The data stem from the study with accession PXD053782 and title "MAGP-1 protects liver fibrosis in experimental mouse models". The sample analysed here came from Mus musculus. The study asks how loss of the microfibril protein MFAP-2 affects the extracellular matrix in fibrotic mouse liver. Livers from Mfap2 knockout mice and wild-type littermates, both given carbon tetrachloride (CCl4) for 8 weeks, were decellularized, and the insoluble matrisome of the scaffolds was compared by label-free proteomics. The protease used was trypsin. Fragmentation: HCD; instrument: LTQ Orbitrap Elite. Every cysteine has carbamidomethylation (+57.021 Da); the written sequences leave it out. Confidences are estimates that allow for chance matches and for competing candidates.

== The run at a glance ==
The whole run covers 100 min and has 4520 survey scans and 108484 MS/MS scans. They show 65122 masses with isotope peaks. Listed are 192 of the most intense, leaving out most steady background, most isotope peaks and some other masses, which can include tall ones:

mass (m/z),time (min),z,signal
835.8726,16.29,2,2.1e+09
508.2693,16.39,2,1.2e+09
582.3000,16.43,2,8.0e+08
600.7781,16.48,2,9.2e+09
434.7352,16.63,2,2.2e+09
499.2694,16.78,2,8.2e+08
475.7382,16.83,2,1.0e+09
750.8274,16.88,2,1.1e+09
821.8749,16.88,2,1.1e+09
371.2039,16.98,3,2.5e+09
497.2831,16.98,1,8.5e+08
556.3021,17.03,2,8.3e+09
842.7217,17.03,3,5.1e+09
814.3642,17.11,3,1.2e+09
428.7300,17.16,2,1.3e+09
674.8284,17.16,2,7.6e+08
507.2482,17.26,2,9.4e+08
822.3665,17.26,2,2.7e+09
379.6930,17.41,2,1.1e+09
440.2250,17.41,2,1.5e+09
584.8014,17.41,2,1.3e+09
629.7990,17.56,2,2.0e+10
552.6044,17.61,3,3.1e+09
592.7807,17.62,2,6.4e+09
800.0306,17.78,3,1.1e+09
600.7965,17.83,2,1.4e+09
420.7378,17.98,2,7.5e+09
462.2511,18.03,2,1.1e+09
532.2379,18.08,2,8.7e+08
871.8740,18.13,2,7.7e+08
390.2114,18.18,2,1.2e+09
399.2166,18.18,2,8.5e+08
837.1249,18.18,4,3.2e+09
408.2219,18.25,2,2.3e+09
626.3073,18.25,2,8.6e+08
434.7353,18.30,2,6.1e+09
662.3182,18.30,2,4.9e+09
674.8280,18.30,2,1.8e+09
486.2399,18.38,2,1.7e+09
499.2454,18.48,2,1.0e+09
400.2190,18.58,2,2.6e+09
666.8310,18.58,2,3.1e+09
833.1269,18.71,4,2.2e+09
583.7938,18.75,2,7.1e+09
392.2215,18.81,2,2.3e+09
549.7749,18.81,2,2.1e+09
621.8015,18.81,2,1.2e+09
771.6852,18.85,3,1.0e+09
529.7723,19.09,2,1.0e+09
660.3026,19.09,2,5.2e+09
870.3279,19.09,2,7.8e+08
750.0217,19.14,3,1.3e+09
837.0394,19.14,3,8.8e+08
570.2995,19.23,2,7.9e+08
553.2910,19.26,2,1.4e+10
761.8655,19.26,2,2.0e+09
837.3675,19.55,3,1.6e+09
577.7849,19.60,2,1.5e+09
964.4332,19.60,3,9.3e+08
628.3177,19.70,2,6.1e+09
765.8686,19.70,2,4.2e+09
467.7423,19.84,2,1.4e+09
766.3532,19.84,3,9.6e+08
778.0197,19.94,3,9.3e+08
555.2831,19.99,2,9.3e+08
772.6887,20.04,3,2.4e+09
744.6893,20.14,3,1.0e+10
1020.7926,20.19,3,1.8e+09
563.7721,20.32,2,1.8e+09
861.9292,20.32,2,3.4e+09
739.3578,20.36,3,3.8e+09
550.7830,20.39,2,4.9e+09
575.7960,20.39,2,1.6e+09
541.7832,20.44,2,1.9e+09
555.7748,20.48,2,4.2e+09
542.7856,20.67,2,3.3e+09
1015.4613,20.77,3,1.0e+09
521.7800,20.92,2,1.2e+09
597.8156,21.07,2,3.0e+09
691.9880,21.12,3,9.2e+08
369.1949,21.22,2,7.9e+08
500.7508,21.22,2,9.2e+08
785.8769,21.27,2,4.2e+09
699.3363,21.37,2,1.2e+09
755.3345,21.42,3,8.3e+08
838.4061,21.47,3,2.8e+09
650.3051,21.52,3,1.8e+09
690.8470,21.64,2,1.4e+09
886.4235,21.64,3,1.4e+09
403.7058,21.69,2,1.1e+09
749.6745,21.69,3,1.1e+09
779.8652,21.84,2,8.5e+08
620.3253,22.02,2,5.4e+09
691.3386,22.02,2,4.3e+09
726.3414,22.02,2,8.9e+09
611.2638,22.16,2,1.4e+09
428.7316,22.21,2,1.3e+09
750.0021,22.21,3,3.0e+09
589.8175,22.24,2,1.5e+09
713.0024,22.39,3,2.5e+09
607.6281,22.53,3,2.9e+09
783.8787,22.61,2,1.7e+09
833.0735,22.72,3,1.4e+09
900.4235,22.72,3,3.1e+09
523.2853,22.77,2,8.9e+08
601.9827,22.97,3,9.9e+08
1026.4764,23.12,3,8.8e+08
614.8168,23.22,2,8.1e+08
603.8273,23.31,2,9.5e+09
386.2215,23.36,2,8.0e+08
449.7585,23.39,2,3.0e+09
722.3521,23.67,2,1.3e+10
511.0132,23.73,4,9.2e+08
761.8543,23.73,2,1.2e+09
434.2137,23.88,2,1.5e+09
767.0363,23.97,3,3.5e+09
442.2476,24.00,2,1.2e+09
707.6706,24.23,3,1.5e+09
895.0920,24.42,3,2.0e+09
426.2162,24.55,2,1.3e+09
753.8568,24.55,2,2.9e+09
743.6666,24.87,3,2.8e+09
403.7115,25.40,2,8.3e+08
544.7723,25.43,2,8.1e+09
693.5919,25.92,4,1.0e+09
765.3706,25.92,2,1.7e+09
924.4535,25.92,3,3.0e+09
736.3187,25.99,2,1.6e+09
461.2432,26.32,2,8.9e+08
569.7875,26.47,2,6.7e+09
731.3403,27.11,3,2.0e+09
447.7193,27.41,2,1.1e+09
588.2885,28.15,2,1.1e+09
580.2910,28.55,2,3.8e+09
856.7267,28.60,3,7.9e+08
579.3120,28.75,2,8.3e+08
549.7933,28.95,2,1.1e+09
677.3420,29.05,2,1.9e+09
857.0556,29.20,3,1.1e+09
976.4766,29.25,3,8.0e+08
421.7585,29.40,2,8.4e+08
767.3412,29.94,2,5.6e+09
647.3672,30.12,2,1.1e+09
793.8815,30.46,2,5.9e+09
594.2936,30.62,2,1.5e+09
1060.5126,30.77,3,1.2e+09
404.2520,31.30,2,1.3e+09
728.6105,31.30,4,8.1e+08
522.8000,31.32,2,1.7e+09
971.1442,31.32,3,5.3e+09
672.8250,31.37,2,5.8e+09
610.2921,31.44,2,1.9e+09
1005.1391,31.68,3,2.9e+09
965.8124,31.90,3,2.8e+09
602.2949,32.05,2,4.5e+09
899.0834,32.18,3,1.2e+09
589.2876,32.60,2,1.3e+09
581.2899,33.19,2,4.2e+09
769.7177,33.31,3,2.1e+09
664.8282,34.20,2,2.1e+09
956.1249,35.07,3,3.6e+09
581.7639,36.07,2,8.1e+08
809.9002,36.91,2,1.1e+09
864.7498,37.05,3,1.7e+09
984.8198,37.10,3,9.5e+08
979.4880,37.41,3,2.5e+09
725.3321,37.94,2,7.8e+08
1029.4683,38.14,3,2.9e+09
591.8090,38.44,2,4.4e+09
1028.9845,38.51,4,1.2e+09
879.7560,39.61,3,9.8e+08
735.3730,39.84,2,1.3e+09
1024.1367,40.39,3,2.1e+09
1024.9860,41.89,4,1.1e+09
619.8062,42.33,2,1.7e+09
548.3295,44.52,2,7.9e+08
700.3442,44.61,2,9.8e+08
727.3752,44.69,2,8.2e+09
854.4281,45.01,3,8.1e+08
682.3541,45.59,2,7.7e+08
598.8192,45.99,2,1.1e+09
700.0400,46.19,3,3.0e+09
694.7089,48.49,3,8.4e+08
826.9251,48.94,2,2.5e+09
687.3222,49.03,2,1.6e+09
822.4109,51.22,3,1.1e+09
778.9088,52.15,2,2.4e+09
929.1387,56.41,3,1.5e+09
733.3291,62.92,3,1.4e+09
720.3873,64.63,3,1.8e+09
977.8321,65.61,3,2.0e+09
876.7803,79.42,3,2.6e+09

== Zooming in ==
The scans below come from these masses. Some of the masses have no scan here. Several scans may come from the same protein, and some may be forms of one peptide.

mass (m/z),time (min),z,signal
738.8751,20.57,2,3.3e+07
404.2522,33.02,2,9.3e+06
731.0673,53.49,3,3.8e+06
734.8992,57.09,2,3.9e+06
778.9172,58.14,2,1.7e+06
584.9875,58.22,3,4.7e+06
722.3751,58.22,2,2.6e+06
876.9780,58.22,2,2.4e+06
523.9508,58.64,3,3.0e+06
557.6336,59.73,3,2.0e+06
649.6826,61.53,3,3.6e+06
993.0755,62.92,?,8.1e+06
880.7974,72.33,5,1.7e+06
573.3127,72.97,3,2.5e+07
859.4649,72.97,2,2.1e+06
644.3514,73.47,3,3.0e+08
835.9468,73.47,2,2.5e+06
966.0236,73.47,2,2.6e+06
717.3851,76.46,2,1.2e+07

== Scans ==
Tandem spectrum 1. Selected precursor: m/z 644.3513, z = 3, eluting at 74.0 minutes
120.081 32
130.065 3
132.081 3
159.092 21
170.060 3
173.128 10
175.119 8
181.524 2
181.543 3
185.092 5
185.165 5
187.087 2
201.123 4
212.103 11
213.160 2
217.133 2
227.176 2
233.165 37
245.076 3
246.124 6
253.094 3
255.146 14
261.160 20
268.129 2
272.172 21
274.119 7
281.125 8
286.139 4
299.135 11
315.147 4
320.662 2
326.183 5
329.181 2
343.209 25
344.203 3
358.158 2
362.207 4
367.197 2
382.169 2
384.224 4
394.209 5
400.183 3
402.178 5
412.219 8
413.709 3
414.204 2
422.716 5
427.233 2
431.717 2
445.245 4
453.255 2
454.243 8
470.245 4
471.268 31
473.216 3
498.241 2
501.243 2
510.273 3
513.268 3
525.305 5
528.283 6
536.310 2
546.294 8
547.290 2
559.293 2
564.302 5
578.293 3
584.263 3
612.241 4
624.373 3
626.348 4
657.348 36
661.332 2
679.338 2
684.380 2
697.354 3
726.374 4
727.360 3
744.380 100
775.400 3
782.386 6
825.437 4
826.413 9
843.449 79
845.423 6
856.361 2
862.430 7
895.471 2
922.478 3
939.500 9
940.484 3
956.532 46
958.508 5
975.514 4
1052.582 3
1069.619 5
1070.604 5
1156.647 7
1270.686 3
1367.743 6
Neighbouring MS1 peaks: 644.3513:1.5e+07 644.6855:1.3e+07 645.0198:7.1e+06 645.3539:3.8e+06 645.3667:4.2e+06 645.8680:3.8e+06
Fragment matches:
175.119	y1
272.172	y2
343.209	y3
471.268	y4
657.348	y5
329.181	y5 2+
744.380	y6
843.449	y7
956.532	y8
1069.619	y9
1156.647	y10
1270.686	y11
1367.743	y12
684.380	y12 2+
261.160	b2
362.207	b3
564.302	b5
775.400	b7
862.430	b8
975.514	b9
255.146	y2-NH3
326.183	y3-NH3
453.255	y4-H2O
454.243	y4-NH3
320.662	y5-NH3 2+
726.374	y6-H2O
727.360	y6-NH3
825.437	y7-H2O
939.500	y8-NH3
1052.582	y9-NH3
445.245	b4-H2O
546.294	b5-H2O
233.165	a2
536.310	a5
173.128	int SL-CO
185.165	int LV-CO
201.123	int SL
212.103	int PN
213.160	int LV
227.176	int LL
246.124	int SW-CO
274.119	int SW
281.125	int PNS-H2O
299.135	int PNS
315.147	int WQ
400.183	int TPNS
402.178	int SWQ
412.219	int PNSL
473.216	int SWQA
501.243	int VSWQ
525.305	int PNSLL
624.373	int PNSLLV
120.081	imm F
159.092	imm W
Candidate: FLTTTPNSLLVSWQAPR, secure

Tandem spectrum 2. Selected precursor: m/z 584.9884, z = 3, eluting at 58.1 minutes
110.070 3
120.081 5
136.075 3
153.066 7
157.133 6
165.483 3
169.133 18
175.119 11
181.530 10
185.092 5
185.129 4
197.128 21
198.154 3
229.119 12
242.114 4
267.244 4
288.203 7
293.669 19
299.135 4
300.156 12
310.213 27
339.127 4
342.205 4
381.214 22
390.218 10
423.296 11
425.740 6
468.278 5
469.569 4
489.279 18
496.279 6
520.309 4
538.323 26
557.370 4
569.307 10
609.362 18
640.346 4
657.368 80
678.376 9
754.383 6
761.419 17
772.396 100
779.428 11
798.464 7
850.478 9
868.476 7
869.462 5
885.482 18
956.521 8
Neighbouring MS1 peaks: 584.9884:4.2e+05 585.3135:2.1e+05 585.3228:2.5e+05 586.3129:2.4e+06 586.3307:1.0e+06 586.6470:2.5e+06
Fragment matches:
175.119	y1
288.203	y2
489.279	y4
293.669	y5 2+
657.368	y6
772.396	y7
885.482	y8
956.521	y9
197.128	b2
310.213	b3
423.296	b4
538.323	b5
609.362	b6
868.476	b9
569.307	y5-NH3
640.346	y6-NH3
754.383	y7-H2O
520.309	b5-H2O
678.376	b7-H2O
779.428	b8-H2O
169.133	a2
157.133	int AI-CO
185.092	int PS
185.129	int AI
229.119	int ID
299.135	int PSN
300.156	int IDA
342.205	int IID
Candidate: PVIIDASTAIDAPSNLR, secure

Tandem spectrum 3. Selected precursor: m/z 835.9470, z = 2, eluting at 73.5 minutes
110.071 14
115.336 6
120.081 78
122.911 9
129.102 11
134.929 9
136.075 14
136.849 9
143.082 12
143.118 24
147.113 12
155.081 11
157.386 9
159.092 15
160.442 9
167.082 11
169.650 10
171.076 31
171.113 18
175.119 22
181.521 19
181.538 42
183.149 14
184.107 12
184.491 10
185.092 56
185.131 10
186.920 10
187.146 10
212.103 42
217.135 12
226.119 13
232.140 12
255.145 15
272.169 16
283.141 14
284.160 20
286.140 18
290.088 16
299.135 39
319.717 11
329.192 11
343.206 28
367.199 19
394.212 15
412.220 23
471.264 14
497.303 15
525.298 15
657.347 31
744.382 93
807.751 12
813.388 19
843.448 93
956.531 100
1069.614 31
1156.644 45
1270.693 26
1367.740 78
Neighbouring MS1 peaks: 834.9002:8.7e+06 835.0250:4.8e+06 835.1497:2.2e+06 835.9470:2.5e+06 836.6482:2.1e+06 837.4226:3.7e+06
Relative to scan 1, the neutral mass is about 260.15 Da lighter. The two peak together, so the shorter may have broken off the longer in the ion source. The peaks in common include scan 1's y5, y6, y7, y8, y9, y10, y11 and y12.
Fragment matches:
175.119	y1
272.169	y2
343.206	y3
471.264	y4
657.347	y5
744.382	y6
843.448	y7
956.531	y8
1069.614	y9
1156.644	y10
1270.693	y11
1367.740	y12
255.145	y2-NH3
185.092	b2-H2O
286.140	b3-H2O
184.107	int PN-CO
212.103	int PN
299.135	int PNS
412.220	int PNSL
159.092	imm W
Candidate: TTTPNSLLVSWQAPR, secure

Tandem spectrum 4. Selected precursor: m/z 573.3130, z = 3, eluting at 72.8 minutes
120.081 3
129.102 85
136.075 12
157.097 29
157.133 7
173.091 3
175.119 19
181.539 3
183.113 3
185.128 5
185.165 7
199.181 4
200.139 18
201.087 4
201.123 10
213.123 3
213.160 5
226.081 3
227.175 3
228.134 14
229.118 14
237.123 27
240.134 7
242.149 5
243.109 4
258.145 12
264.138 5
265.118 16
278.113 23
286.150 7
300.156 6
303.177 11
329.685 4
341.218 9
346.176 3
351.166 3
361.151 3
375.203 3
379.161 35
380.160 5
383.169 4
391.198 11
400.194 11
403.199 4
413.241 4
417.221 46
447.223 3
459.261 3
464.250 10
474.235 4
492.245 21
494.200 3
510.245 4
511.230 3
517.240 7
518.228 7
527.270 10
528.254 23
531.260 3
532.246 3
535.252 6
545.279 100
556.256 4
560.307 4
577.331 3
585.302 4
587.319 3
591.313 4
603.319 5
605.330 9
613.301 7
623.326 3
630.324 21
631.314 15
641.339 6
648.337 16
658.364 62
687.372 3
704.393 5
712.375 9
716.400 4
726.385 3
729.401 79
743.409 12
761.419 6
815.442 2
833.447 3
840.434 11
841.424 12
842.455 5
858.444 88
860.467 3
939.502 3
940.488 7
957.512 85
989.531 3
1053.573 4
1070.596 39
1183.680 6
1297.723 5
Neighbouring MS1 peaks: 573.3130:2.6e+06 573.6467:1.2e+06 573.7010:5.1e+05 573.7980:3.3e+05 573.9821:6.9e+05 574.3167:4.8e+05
Fragment matches:
175.119	y1
303.177	y2
417.221	y3
545.279	y4
658.364	y5
329.685	y5 2+
729.401	y6
858.444	y7
957.512	y8
1070.596	y9
1183.680	y10
1297.723	y11
157.097	b2
258.145	b3
535.252	b5
648.337	b6
761.419	b7
989.531	b9
286.150	y2-NH3
400.194	y3-NH3
527.270	y4-H2O
528.254	y4-NH3
641.339	y5-NH3
712.375	y6-NH3
840.434	y7-H2O
841.424	y7-NH3
939.502	y8-H2O
940.488	y8-NH3
1053.573	y9-NH3
240.134	b3-H2O
403.199	b4-H2O
517.240	b5-H2O
518.228	b5-NH3
630.324	b6-H2O
631.314	b6-NH3
743.409	b7-H2O
129.102	a2
157.133	int AL-CO
173.091	int EA-CO
183.113	int VT-H2O
185.128	int AL
185.165	int IV-CO
199.181	int II-CO
200.139	int NI-CO
201.087	int EA
201.123	int VT
213.160	int IV
227.175	int II
228.134	int NI
229.118	int VE
237.123	int TY-CO
242.149	int LQ
243.109	int QN
265.118	int TY
278.113	int YN
300.156	int VEA
341.218	int NII
361.151	int TYN-H2O
379.161	int TYN
391.198	int YNI
413.241	int IVEA
492.245	int TYNI
136.075	imm Y
Candidate: GVTYNIIVEALQNQR, secure

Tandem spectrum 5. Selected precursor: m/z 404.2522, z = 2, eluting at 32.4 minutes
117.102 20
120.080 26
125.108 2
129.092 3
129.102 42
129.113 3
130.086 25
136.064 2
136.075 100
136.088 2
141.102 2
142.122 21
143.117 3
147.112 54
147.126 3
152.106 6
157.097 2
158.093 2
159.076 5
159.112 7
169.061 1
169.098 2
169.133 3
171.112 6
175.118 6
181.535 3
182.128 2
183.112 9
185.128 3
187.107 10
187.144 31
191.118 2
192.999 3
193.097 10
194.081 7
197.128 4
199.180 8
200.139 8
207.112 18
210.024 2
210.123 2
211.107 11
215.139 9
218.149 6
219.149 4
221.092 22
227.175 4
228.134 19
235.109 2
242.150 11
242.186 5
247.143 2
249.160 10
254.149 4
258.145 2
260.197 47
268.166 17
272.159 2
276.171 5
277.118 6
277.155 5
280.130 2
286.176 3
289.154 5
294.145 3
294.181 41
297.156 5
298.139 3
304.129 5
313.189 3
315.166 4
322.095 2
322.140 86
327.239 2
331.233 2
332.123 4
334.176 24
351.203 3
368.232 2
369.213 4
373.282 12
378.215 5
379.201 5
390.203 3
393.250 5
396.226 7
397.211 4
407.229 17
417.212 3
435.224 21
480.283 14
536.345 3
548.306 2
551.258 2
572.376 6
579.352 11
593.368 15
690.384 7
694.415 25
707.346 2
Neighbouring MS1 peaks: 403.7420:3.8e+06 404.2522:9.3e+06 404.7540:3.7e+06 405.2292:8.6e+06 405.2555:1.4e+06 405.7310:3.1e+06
Fragment matches:
147.112	y1
260.197	y2
373.282	y3
536.345	y4
593.368	y5
694.415	y6
215.139	b2
272.159	b3
435.224	b4
548.306	b5
129.102	y1-H2O
130.086	y1-NH3
242.186	y2-H2O
197.128	b2-H2O
254.149	b3-H2O
417.212	b4-H2O
187.144	a2
407.229	a4
304.129	int TGY-H2O
322.140	int TGY
334.176	int GYI
136.075	imm Y
Candidate: ITGYIIK, secure

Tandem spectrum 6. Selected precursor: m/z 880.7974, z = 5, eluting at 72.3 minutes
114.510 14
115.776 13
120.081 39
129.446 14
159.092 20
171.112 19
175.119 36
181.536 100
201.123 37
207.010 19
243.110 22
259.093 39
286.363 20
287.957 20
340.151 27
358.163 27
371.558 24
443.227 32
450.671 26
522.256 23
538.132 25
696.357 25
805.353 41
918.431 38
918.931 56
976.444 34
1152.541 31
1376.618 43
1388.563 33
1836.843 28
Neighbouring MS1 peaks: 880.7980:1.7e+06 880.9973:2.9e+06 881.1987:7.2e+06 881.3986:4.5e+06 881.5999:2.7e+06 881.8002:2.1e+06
Fragment matches:
175.119	y1
805.353	y6
918.431	y7
1152.541	y9
1376.618	y11
1836.843	y15
918.931	y15 2+
976.444	y16 2+
259.093	b2
358.163	b3
340.151	b3-H2O
696.357	b7-H2O
171.112	int AV
201.123	int VT
243.110	int NQ
120.081	imm F
159.092	imm W
Candidate: EEVVTVGNAVSEGLNQPTDDSCFDPYTVSHYAIGEEWER, uncertain

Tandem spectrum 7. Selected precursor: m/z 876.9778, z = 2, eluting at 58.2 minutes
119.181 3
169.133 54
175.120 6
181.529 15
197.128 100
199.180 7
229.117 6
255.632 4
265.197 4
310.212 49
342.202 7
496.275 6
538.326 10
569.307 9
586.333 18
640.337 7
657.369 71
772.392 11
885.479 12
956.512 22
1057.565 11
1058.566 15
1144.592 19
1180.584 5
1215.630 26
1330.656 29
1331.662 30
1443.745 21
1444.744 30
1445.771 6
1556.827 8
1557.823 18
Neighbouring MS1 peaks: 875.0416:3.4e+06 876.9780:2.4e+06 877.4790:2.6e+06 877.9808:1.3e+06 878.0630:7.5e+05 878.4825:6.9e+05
Same neutral mass as scan 2, at another charge and at about the same time. The peaks in common include that scan's b2, b3, b5, y1, y6, y7, y8 and y9.
Fragment matches:
175.120	y1
586.333	y5
657.369	y6
772.392	y7
885.479	y8
956.512	y9
1057.565	y10
1144.592	y11
1215.630	y12
1330.656	y13
1443.745	y14
1556.827	y15
197.128	b2
310.212	b3
538.326	b5
569.307	y5-NH3
640.337	y6-NH3
169.133	a2
229.117	int ID
342.202	int IID
1058.566	y10 iso1
1331.662	y13 iso1
1444.744	y14 iso1
Candidate: PVIIDASTAIDAPSNLR, secure

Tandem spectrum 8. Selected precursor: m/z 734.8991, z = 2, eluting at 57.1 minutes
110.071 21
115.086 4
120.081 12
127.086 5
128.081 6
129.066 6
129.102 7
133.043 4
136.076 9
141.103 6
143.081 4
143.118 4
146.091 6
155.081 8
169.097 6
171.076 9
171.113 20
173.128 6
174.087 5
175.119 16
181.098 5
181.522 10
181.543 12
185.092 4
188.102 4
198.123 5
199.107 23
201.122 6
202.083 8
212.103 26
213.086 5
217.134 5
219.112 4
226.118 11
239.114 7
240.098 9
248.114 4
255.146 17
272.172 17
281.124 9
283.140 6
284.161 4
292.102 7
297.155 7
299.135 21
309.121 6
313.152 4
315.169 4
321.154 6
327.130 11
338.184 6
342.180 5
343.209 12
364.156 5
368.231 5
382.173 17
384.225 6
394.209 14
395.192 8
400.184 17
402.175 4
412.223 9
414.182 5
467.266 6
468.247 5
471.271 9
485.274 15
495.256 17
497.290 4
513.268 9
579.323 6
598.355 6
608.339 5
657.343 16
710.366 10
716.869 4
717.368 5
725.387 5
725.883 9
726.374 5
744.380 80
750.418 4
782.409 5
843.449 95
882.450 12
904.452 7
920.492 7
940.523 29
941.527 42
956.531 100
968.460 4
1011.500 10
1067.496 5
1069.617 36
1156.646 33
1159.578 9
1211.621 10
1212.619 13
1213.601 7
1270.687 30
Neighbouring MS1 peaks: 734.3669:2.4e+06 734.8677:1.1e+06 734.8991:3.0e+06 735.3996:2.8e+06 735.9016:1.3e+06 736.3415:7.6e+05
Against scan 3, the neutral mass is about 202.10 Da lighter. Shared peaks include that scan's y4, y5, y6, y7, y8, y9, y10 and y11.
Fragment matches:
175.119	y1
272.172	y2
343.209	y3
471.271	y4
657.343	y5
744.380	y6
843.449	y7
956.531	y8
1069.617	y9
1156.646	y10
1270.687	y11
199.107	b2
313.152	b3
400.184	b4
513.268	b5
255.146	y2-NH3
181.098	b2-H2O
382.173	b4-H2O
495.256	b5-H2O
608.339	b6-H2O
171.113	a2
485.274	a5
141.103	int AP-CO
169.097	int AP
173.128	int SL-CO
174.087	int NS-CO
201.122	int SL
202.083	int NS
212.103	int PN
281.124	int PNS-H2O
297.155	int QAP
299.135	int PNS
315.169	int NSL
402.175	int SWQ
412.223	int PNSL
Candidate: TPNSLLVSWQAPR, secure

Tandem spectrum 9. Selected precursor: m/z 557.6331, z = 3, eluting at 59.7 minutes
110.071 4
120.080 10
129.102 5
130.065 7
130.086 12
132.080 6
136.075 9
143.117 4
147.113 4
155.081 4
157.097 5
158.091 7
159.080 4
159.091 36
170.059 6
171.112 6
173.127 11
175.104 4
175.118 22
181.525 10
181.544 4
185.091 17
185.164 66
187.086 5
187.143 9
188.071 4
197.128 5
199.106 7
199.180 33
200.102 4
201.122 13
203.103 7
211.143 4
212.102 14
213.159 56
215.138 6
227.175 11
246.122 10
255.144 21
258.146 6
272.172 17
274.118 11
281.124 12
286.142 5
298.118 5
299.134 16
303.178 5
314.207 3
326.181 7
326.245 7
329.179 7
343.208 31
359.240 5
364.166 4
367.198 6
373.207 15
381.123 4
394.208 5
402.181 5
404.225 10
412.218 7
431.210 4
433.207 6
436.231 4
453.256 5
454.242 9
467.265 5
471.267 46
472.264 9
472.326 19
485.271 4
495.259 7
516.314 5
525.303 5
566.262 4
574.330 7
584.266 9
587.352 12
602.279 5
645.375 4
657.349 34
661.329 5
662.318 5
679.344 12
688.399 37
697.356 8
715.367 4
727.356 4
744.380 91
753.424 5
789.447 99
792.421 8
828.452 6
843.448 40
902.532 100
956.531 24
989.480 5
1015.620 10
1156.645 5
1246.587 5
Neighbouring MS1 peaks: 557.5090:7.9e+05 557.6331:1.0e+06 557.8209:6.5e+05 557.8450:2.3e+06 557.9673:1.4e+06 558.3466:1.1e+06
The same neutral mass as scan 3, at another charge, but 14 min earlier. Recurring here: scan 3's y2, y3, y4, y5, y6, y7, y8 and y10.
Fragment matches:
175.118	y1
272.172	y2
343.208	y3
471.267	y4
657.349	y5
329.179	y5 2+
744.380	y6
843.448	y7
956.531	y8
1156.645	y10
203.103	b2
602.279	b6
715.367	b7
828.452	b8
158.091	y1-NH3
255.144	y2-NH3
326.181	y3-NH3
453.256	y4-H2O
454.242	y4-NH3
727.356	y6-NH3
185.091	b2-H2O
286.142	b3-H2O
584.266	b6-H2O
697.356	b7-H2O
281.124	int PNS-H2O
299.134	int PNS
314.207	int SLL
326.245	int LLV
402.181	int SWQ
412.218	int PNSL
525.303	int PNSLL
159.091	imm W
Candidate: TTTPNSLLVSWQAPR, secure

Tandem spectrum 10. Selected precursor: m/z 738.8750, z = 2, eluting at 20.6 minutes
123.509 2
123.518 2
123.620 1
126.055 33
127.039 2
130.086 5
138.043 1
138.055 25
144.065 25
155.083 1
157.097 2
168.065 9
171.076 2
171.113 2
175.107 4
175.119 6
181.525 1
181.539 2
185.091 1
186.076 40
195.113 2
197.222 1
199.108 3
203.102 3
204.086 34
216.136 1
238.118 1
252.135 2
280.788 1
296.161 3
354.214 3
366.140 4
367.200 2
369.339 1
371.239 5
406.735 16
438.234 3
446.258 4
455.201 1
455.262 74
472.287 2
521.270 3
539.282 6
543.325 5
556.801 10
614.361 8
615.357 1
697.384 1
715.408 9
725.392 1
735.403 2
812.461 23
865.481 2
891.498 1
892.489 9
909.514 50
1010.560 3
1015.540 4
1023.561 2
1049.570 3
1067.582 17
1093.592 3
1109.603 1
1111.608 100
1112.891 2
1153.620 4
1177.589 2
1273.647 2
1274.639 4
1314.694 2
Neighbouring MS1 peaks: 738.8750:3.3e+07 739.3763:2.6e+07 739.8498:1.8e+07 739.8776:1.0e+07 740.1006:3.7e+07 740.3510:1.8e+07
Fragment matches:
175.119	y1
371.239	y3
472.287	y4
543.325	y5
614.361	y6
715.408	y7
812.461	y8
406.735	y8 2+
909.514	y9
455.262	y9 2+
1010.560	y10
203.102	b2
354.214	y3-NH3
891.498	y9-H2O
892.489	y9-NH3
446.258	y9-H2O 2+
185.091	b2-H2O
175.107	a2
138.055	oxonium HexNAc fragment
144.065	oxonium HexNAc fragment
168.065	oxonium HexNAc-2H2O
186.076	oxonium HexNAc-H2O
204.086	oxonium HexNAc
366.140	oxonium HexHexNAc
1111.608	Y0
1314.694	Y1
171.113	int TP-CO
195.113	int PP
199.108	int TP
296.161	int TPP
367.200	int PPTA
438.234	int PPTAA
539.282	int PPTAAT
Candidate: TTPPTAATPVR with O-linked sugar of composition HexNAc1Hex1 (+365.132 Da) (unlocalised), probable

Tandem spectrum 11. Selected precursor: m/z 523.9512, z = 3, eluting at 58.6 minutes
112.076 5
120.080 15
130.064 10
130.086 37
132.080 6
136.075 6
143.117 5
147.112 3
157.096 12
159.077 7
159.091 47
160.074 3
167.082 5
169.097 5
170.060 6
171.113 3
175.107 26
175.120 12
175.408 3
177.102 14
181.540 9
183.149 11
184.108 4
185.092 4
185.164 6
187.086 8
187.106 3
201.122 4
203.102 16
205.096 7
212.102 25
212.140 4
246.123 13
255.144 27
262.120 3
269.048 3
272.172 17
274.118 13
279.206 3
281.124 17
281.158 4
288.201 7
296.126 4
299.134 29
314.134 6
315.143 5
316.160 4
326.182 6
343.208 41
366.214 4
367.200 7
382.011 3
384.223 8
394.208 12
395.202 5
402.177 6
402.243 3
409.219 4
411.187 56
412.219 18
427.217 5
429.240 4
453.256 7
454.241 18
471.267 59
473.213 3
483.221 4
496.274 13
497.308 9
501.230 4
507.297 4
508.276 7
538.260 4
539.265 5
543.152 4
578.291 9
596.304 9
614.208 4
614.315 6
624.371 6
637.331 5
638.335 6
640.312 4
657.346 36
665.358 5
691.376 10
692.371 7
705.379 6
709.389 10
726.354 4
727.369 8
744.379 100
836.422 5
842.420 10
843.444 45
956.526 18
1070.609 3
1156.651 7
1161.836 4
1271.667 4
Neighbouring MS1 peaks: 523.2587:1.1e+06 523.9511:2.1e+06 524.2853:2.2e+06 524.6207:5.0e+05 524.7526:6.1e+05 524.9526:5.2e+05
Relative to scan 9, this peptide measures about 101.05 Da lighter. Shared peaks include scan 9's y2, y3, y4, y5, y6, y7, y8 and y10. Moved by the same mass: scan 9's b6 to 501.230 (b5 here), b7 to 614.315 (b6 here).
Fragment matches:
175.120	y1
272.172	y2
343.208	y3
471.267	y4
657.346	y5
744.379	y6
843.444	y7
956.526	y8
1156.651	y10
203.102	b2
501.230	b5
614.315	b6
255.144	y2-NH3
326.182	y3-NH3
453.256	y4-H2O
454.241	y4-NH3
185.092	b2-H2O
483.221	b5-H2O
596.304	b6-H2O
709.389	b7-H2O
175.107	a2
169.097	int AP
184.108	int PN-CO
187.106	int VS
201.122	int SL
212.102	int PN
246.123	int SW-CO
274.118	int SW
281.124	int PNS-H2O
299.134	int PNS
315.143	int WQ
402.177	int SWQ
412.219	int PNSL
473.213	int SWQA
624.371	int PNSLLV
159.091	imm W
Candidate: TTPNSLLVSWQAPR, secure

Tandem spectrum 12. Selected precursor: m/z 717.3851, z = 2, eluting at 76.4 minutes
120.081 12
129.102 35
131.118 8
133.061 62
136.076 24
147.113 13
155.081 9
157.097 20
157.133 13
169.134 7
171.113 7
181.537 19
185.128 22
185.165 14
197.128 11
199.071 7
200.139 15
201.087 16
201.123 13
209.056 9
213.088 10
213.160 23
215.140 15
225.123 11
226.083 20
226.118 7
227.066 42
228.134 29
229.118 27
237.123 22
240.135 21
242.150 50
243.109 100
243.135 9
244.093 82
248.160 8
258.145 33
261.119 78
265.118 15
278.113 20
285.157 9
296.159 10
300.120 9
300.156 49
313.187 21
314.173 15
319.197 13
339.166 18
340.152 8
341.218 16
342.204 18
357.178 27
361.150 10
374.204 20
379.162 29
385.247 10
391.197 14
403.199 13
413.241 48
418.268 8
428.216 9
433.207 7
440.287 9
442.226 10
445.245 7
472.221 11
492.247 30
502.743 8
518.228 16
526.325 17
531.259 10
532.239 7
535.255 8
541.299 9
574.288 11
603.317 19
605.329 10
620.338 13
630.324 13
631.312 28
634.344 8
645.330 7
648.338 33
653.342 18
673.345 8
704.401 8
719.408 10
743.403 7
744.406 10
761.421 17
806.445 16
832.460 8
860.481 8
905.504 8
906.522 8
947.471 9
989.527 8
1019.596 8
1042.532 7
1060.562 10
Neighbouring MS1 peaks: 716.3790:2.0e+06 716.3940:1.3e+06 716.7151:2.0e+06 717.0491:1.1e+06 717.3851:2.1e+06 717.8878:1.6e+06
Compared with scan 4, the neutral mass is about 284.16 Da lighter. The peaks in common include scan 4's b2, b3, b5, b6, b7 and b9. Moved by the same mass: that scan's y3 to 133.061 (y1 here), y4 to 261.119 (y2 here), y5 to 374.204 (y3 here), y6 to 445.245 (y4 here), y7 to 574.288 (y5 here).
Fragment matches:
133.061	y1
261.119	y2
374.204	y3
445.245	y4
574.288	y5
673.345	y6
157.097	b2
258.145	b3
535.255	b5
648.338	b6
761.421	b7
860.481	b8
989.527	b9
1060.562	b10
243.109	y2-H2O
244.093	y2-NH3
357.178	y3-NH3
428.216	y4-NH3
240.135	b3-H2O
403.199	b4-H2O
518.228	b5-NH3
630.324	b6-H2O
631.312	b6-NH3
743.403	b7-H2O
744.406	b7-NH3
129.102	a2
620.338	a6
296.159	int EAL-H2O
300.156	int VEA
313.187	int ALQ
314.173	int EAL
341.218	int NII
342.204	int IVE
361.150	int TYN-H2O
379.162	int TYN
391.197	int YNI
413.241	int IVEA
440.287	int NIIV
492.247	int TYNI
136.076	imm Y
Candidate: GVTYNIIVEALQN, secure

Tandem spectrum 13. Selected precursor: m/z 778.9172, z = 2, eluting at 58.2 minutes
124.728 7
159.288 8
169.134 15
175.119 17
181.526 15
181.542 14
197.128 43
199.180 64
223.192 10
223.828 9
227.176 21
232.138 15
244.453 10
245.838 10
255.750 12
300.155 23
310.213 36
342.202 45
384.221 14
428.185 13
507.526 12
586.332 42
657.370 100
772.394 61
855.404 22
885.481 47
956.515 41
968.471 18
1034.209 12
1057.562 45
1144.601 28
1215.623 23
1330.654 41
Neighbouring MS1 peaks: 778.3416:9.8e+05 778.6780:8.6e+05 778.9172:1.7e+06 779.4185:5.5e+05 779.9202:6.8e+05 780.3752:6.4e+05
Compared with scan 7, this peptide measures about 196.12 Da lighter. The peaks in common include that scan's y6, y7, y8, y9, y10, y11, y12 and y13. Moved by the same mass: scan 7's b5 to 342.202 (b3 here).
Fragment matches:
175.119	y1
586.332	y5
657.370	y6
772.394	y7
885.481	y8
956.515	y9
1057.562	y10
1144.601	y11
1215.623	y12
1330.654	y13
227.176	b2
342.202	b3
199.180	a2
300.155	int IDA
Candidate: IIDASTAIDAPSNLR, secure

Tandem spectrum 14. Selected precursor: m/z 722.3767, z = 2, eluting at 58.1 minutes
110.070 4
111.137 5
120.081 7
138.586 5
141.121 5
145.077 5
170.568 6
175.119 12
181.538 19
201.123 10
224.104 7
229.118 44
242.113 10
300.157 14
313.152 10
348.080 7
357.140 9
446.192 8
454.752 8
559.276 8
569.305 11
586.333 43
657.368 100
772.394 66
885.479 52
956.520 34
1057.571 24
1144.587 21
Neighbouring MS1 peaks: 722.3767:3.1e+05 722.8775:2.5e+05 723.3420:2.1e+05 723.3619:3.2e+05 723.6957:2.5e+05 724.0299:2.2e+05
Compared with scan 13, the neutral mass is about 113.08 Da lighter. Recurring here: that scan's y1, y5, y6, y7, y8, y9, y10 and y11. Shifted by that mass: scan 13's b3 to 229.118 (b2 here).
Fragment matches:
175.119	y1
586.333	y5
657.368	y6
772.394	y7
885.479	y8
956.520	y9
1057.571	y10
1144.587	y11
229.118	b2
300.157	b3
559.276	b6
569.305	y5-NH3
201.123	a2
Candidate: IDASTAIDAPSNLR, secure

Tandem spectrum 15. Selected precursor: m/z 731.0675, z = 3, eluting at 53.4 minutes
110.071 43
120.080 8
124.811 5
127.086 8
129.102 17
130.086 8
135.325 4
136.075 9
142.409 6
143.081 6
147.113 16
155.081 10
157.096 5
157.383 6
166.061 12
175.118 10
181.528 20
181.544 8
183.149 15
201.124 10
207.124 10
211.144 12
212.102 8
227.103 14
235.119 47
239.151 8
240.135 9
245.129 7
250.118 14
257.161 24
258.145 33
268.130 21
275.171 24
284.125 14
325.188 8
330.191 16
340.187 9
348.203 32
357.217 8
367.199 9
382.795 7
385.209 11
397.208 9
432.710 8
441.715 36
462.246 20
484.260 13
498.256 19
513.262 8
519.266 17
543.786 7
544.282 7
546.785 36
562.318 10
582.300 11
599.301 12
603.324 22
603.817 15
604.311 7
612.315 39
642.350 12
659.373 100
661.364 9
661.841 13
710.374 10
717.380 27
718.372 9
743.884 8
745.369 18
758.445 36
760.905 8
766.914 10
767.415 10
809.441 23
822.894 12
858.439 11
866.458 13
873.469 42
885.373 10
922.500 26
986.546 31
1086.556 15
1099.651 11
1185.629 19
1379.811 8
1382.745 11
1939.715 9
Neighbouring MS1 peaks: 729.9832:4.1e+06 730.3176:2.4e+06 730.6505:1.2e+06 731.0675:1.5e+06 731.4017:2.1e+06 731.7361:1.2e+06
Fragment matches:
147.113	y1
275.171	y2
562.318	y5
659.373	y6
330.191	y6 2+
758.445	y7
873.469	y8
986.546	y9
1382.745	y13
922.500	y17 2+
211.144	b2
348.203	b3
809.441	b7
866.458	b8
546.785	b10 2+
603.324	b11 2+
717.380	b13 2+
766.914	b14 2+
129.102	y1-H2O
130.086	y1-NH3
257.161	y2-H2O
258.145	y2-NH3
357.217	y3-NH3
642.350	y6-NH3
183.149	a2
127.086	int GP-CO
155.081	int GP
201.124	int TV
207.124	int PH-CO
212.102	int PN
227.103	int PE
235.119	int PH
284.125	int GPE
325.188	int PNL
340.187	int PEI
385.209	int VPST
397.208	int GPEI
462.246	int HPNL
519.266	int PNLHG
110.071	imm H
767.415	b14 2+ iso1
Candidate: LPHPNLHGPEILDVPSTVQK, secure

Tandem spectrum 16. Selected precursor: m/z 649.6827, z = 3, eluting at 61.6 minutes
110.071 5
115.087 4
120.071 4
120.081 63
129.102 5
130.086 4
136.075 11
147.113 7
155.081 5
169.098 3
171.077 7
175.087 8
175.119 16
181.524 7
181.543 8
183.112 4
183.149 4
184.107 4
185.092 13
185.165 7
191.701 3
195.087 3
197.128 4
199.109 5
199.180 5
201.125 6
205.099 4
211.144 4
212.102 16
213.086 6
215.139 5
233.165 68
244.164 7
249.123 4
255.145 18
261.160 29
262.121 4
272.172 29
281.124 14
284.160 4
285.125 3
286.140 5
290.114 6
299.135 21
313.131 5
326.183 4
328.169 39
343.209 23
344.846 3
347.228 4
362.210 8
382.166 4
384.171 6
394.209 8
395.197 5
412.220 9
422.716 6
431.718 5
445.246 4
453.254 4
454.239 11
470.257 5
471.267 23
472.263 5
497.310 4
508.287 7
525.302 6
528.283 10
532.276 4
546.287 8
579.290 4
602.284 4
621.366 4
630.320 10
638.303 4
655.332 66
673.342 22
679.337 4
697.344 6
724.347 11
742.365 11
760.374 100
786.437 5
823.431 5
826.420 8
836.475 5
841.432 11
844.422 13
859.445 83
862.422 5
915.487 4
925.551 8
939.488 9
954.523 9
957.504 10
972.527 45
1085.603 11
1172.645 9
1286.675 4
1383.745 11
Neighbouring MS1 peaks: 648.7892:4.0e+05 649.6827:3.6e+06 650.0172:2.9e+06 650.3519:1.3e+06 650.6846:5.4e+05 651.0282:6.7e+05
Relative to scan 1, this peptide measures about 15.99 Da heavier. Recurring here: that scan's b2, b3, b8, y1, y2, y3 and y4. Shifted by that mass: that scan's y5 to 673.342, y6 to 760.374, y7 to 859.445, y8 to 972.527, y9 to 1085.603.
Fragment matches:
175.119	y1
272.172	y2
343.209	y3
471.267	y4
673.342	y5
760.374	y6
859.445	y7
972.527	y8
1085.603	y9
1172.645	y10
1286.675	y11
1383.745	y12
261.160	b2
362.210	b3
862.422	b8
255.145	y2-NH3
326.183	y3-NH3
453.254	y4-H2O
454.239	y4-NH3
742.365	y6-H2O
841.432	y7-H2O
954.523	y8-H2O
445.246	b4-H2O
546.287	b5-H2O
844.422	b8-H2O
957.504	b9-H2O
233.165	a2
169.098	int AP
183.112	int SL-H2O
184.107	int PN-CO
197.128	int LT-H2O
199.109	int TP
201.125	int SL
212.102	int PN
215.139	int LT
262.121	int SW(+15.99)-CO
281.124	int PNS-H2O
290.114	int SW(+15.99)
299.135	int PNS
412.220	int PNSL
525.302	int PNSLL
120.081	imm F
Candidate: FLTTTPNSLLVSW(+15.99)QAPR, probable

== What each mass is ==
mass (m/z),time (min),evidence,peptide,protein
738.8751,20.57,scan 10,"TTPPTAATPVR, carrying O-linked sugar of composition HexNAc1Hex1 (+365.132 Da) at an undetermined site",Fn1
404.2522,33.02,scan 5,ITGYIIK,Fn1
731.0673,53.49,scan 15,LPHPNLHGPEILDVPSTVQK,Fn1
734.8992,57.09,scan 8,TPNSLLVSWQAPR,Fn1
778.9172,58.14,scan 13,IIDASTAIDAPSNLR,Fn1
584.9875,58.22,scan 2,PVIIDASTAIDAPSNLR,Fn1
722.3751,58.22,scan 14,IDASTAIDAPSNLR,Fn1
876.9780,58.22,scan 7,PVIIDASTAIDAPSNLR,Fn1
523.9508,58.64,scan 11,TTPNSLLVSWQAPR,Fn1
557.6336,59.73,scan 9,TTTPNSLLVSWQAPR,Fn1
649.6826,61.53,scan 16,FLTTTPNSLLVSW(+15.99)QAPR,Fn1
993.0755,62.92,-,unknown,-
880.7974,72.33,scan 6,EEVVTVGNAVSEGLNQPTDDSCFDPYTVSHYAIGEEWER (uncertain),"Fn1, if the peptide is right"
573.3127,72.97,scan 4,GVTYNIIVEALQNQR,Fn1
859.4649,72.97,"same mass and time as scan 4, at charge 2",GVTYNIIVEALQNQR,Fn1
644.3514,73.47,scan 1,FLTTTPNSLLVSWQAPR,Fn1
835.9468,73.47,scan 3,TTTPNSLLVSWQAPR,Fn1
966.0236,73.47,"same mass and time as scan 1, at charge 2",FLTTTPNSLLVSWQAPR,Fn1
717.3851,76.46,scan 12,GVTYNIIVEALQN,Fn1

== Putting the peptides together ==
- Scans 1, 2, 3, 4, 5, 7, 8, 9, 10, 11, 12, 13, 14, 15 and 16: 12 peptides of Fibronectin (Fn1, P11276). These scans cover residues 1984-2017, 2020-2026, 2090-2109, 2150-2160 and 2255-2269 of its 2477 residues. Scan 6 may belong here too.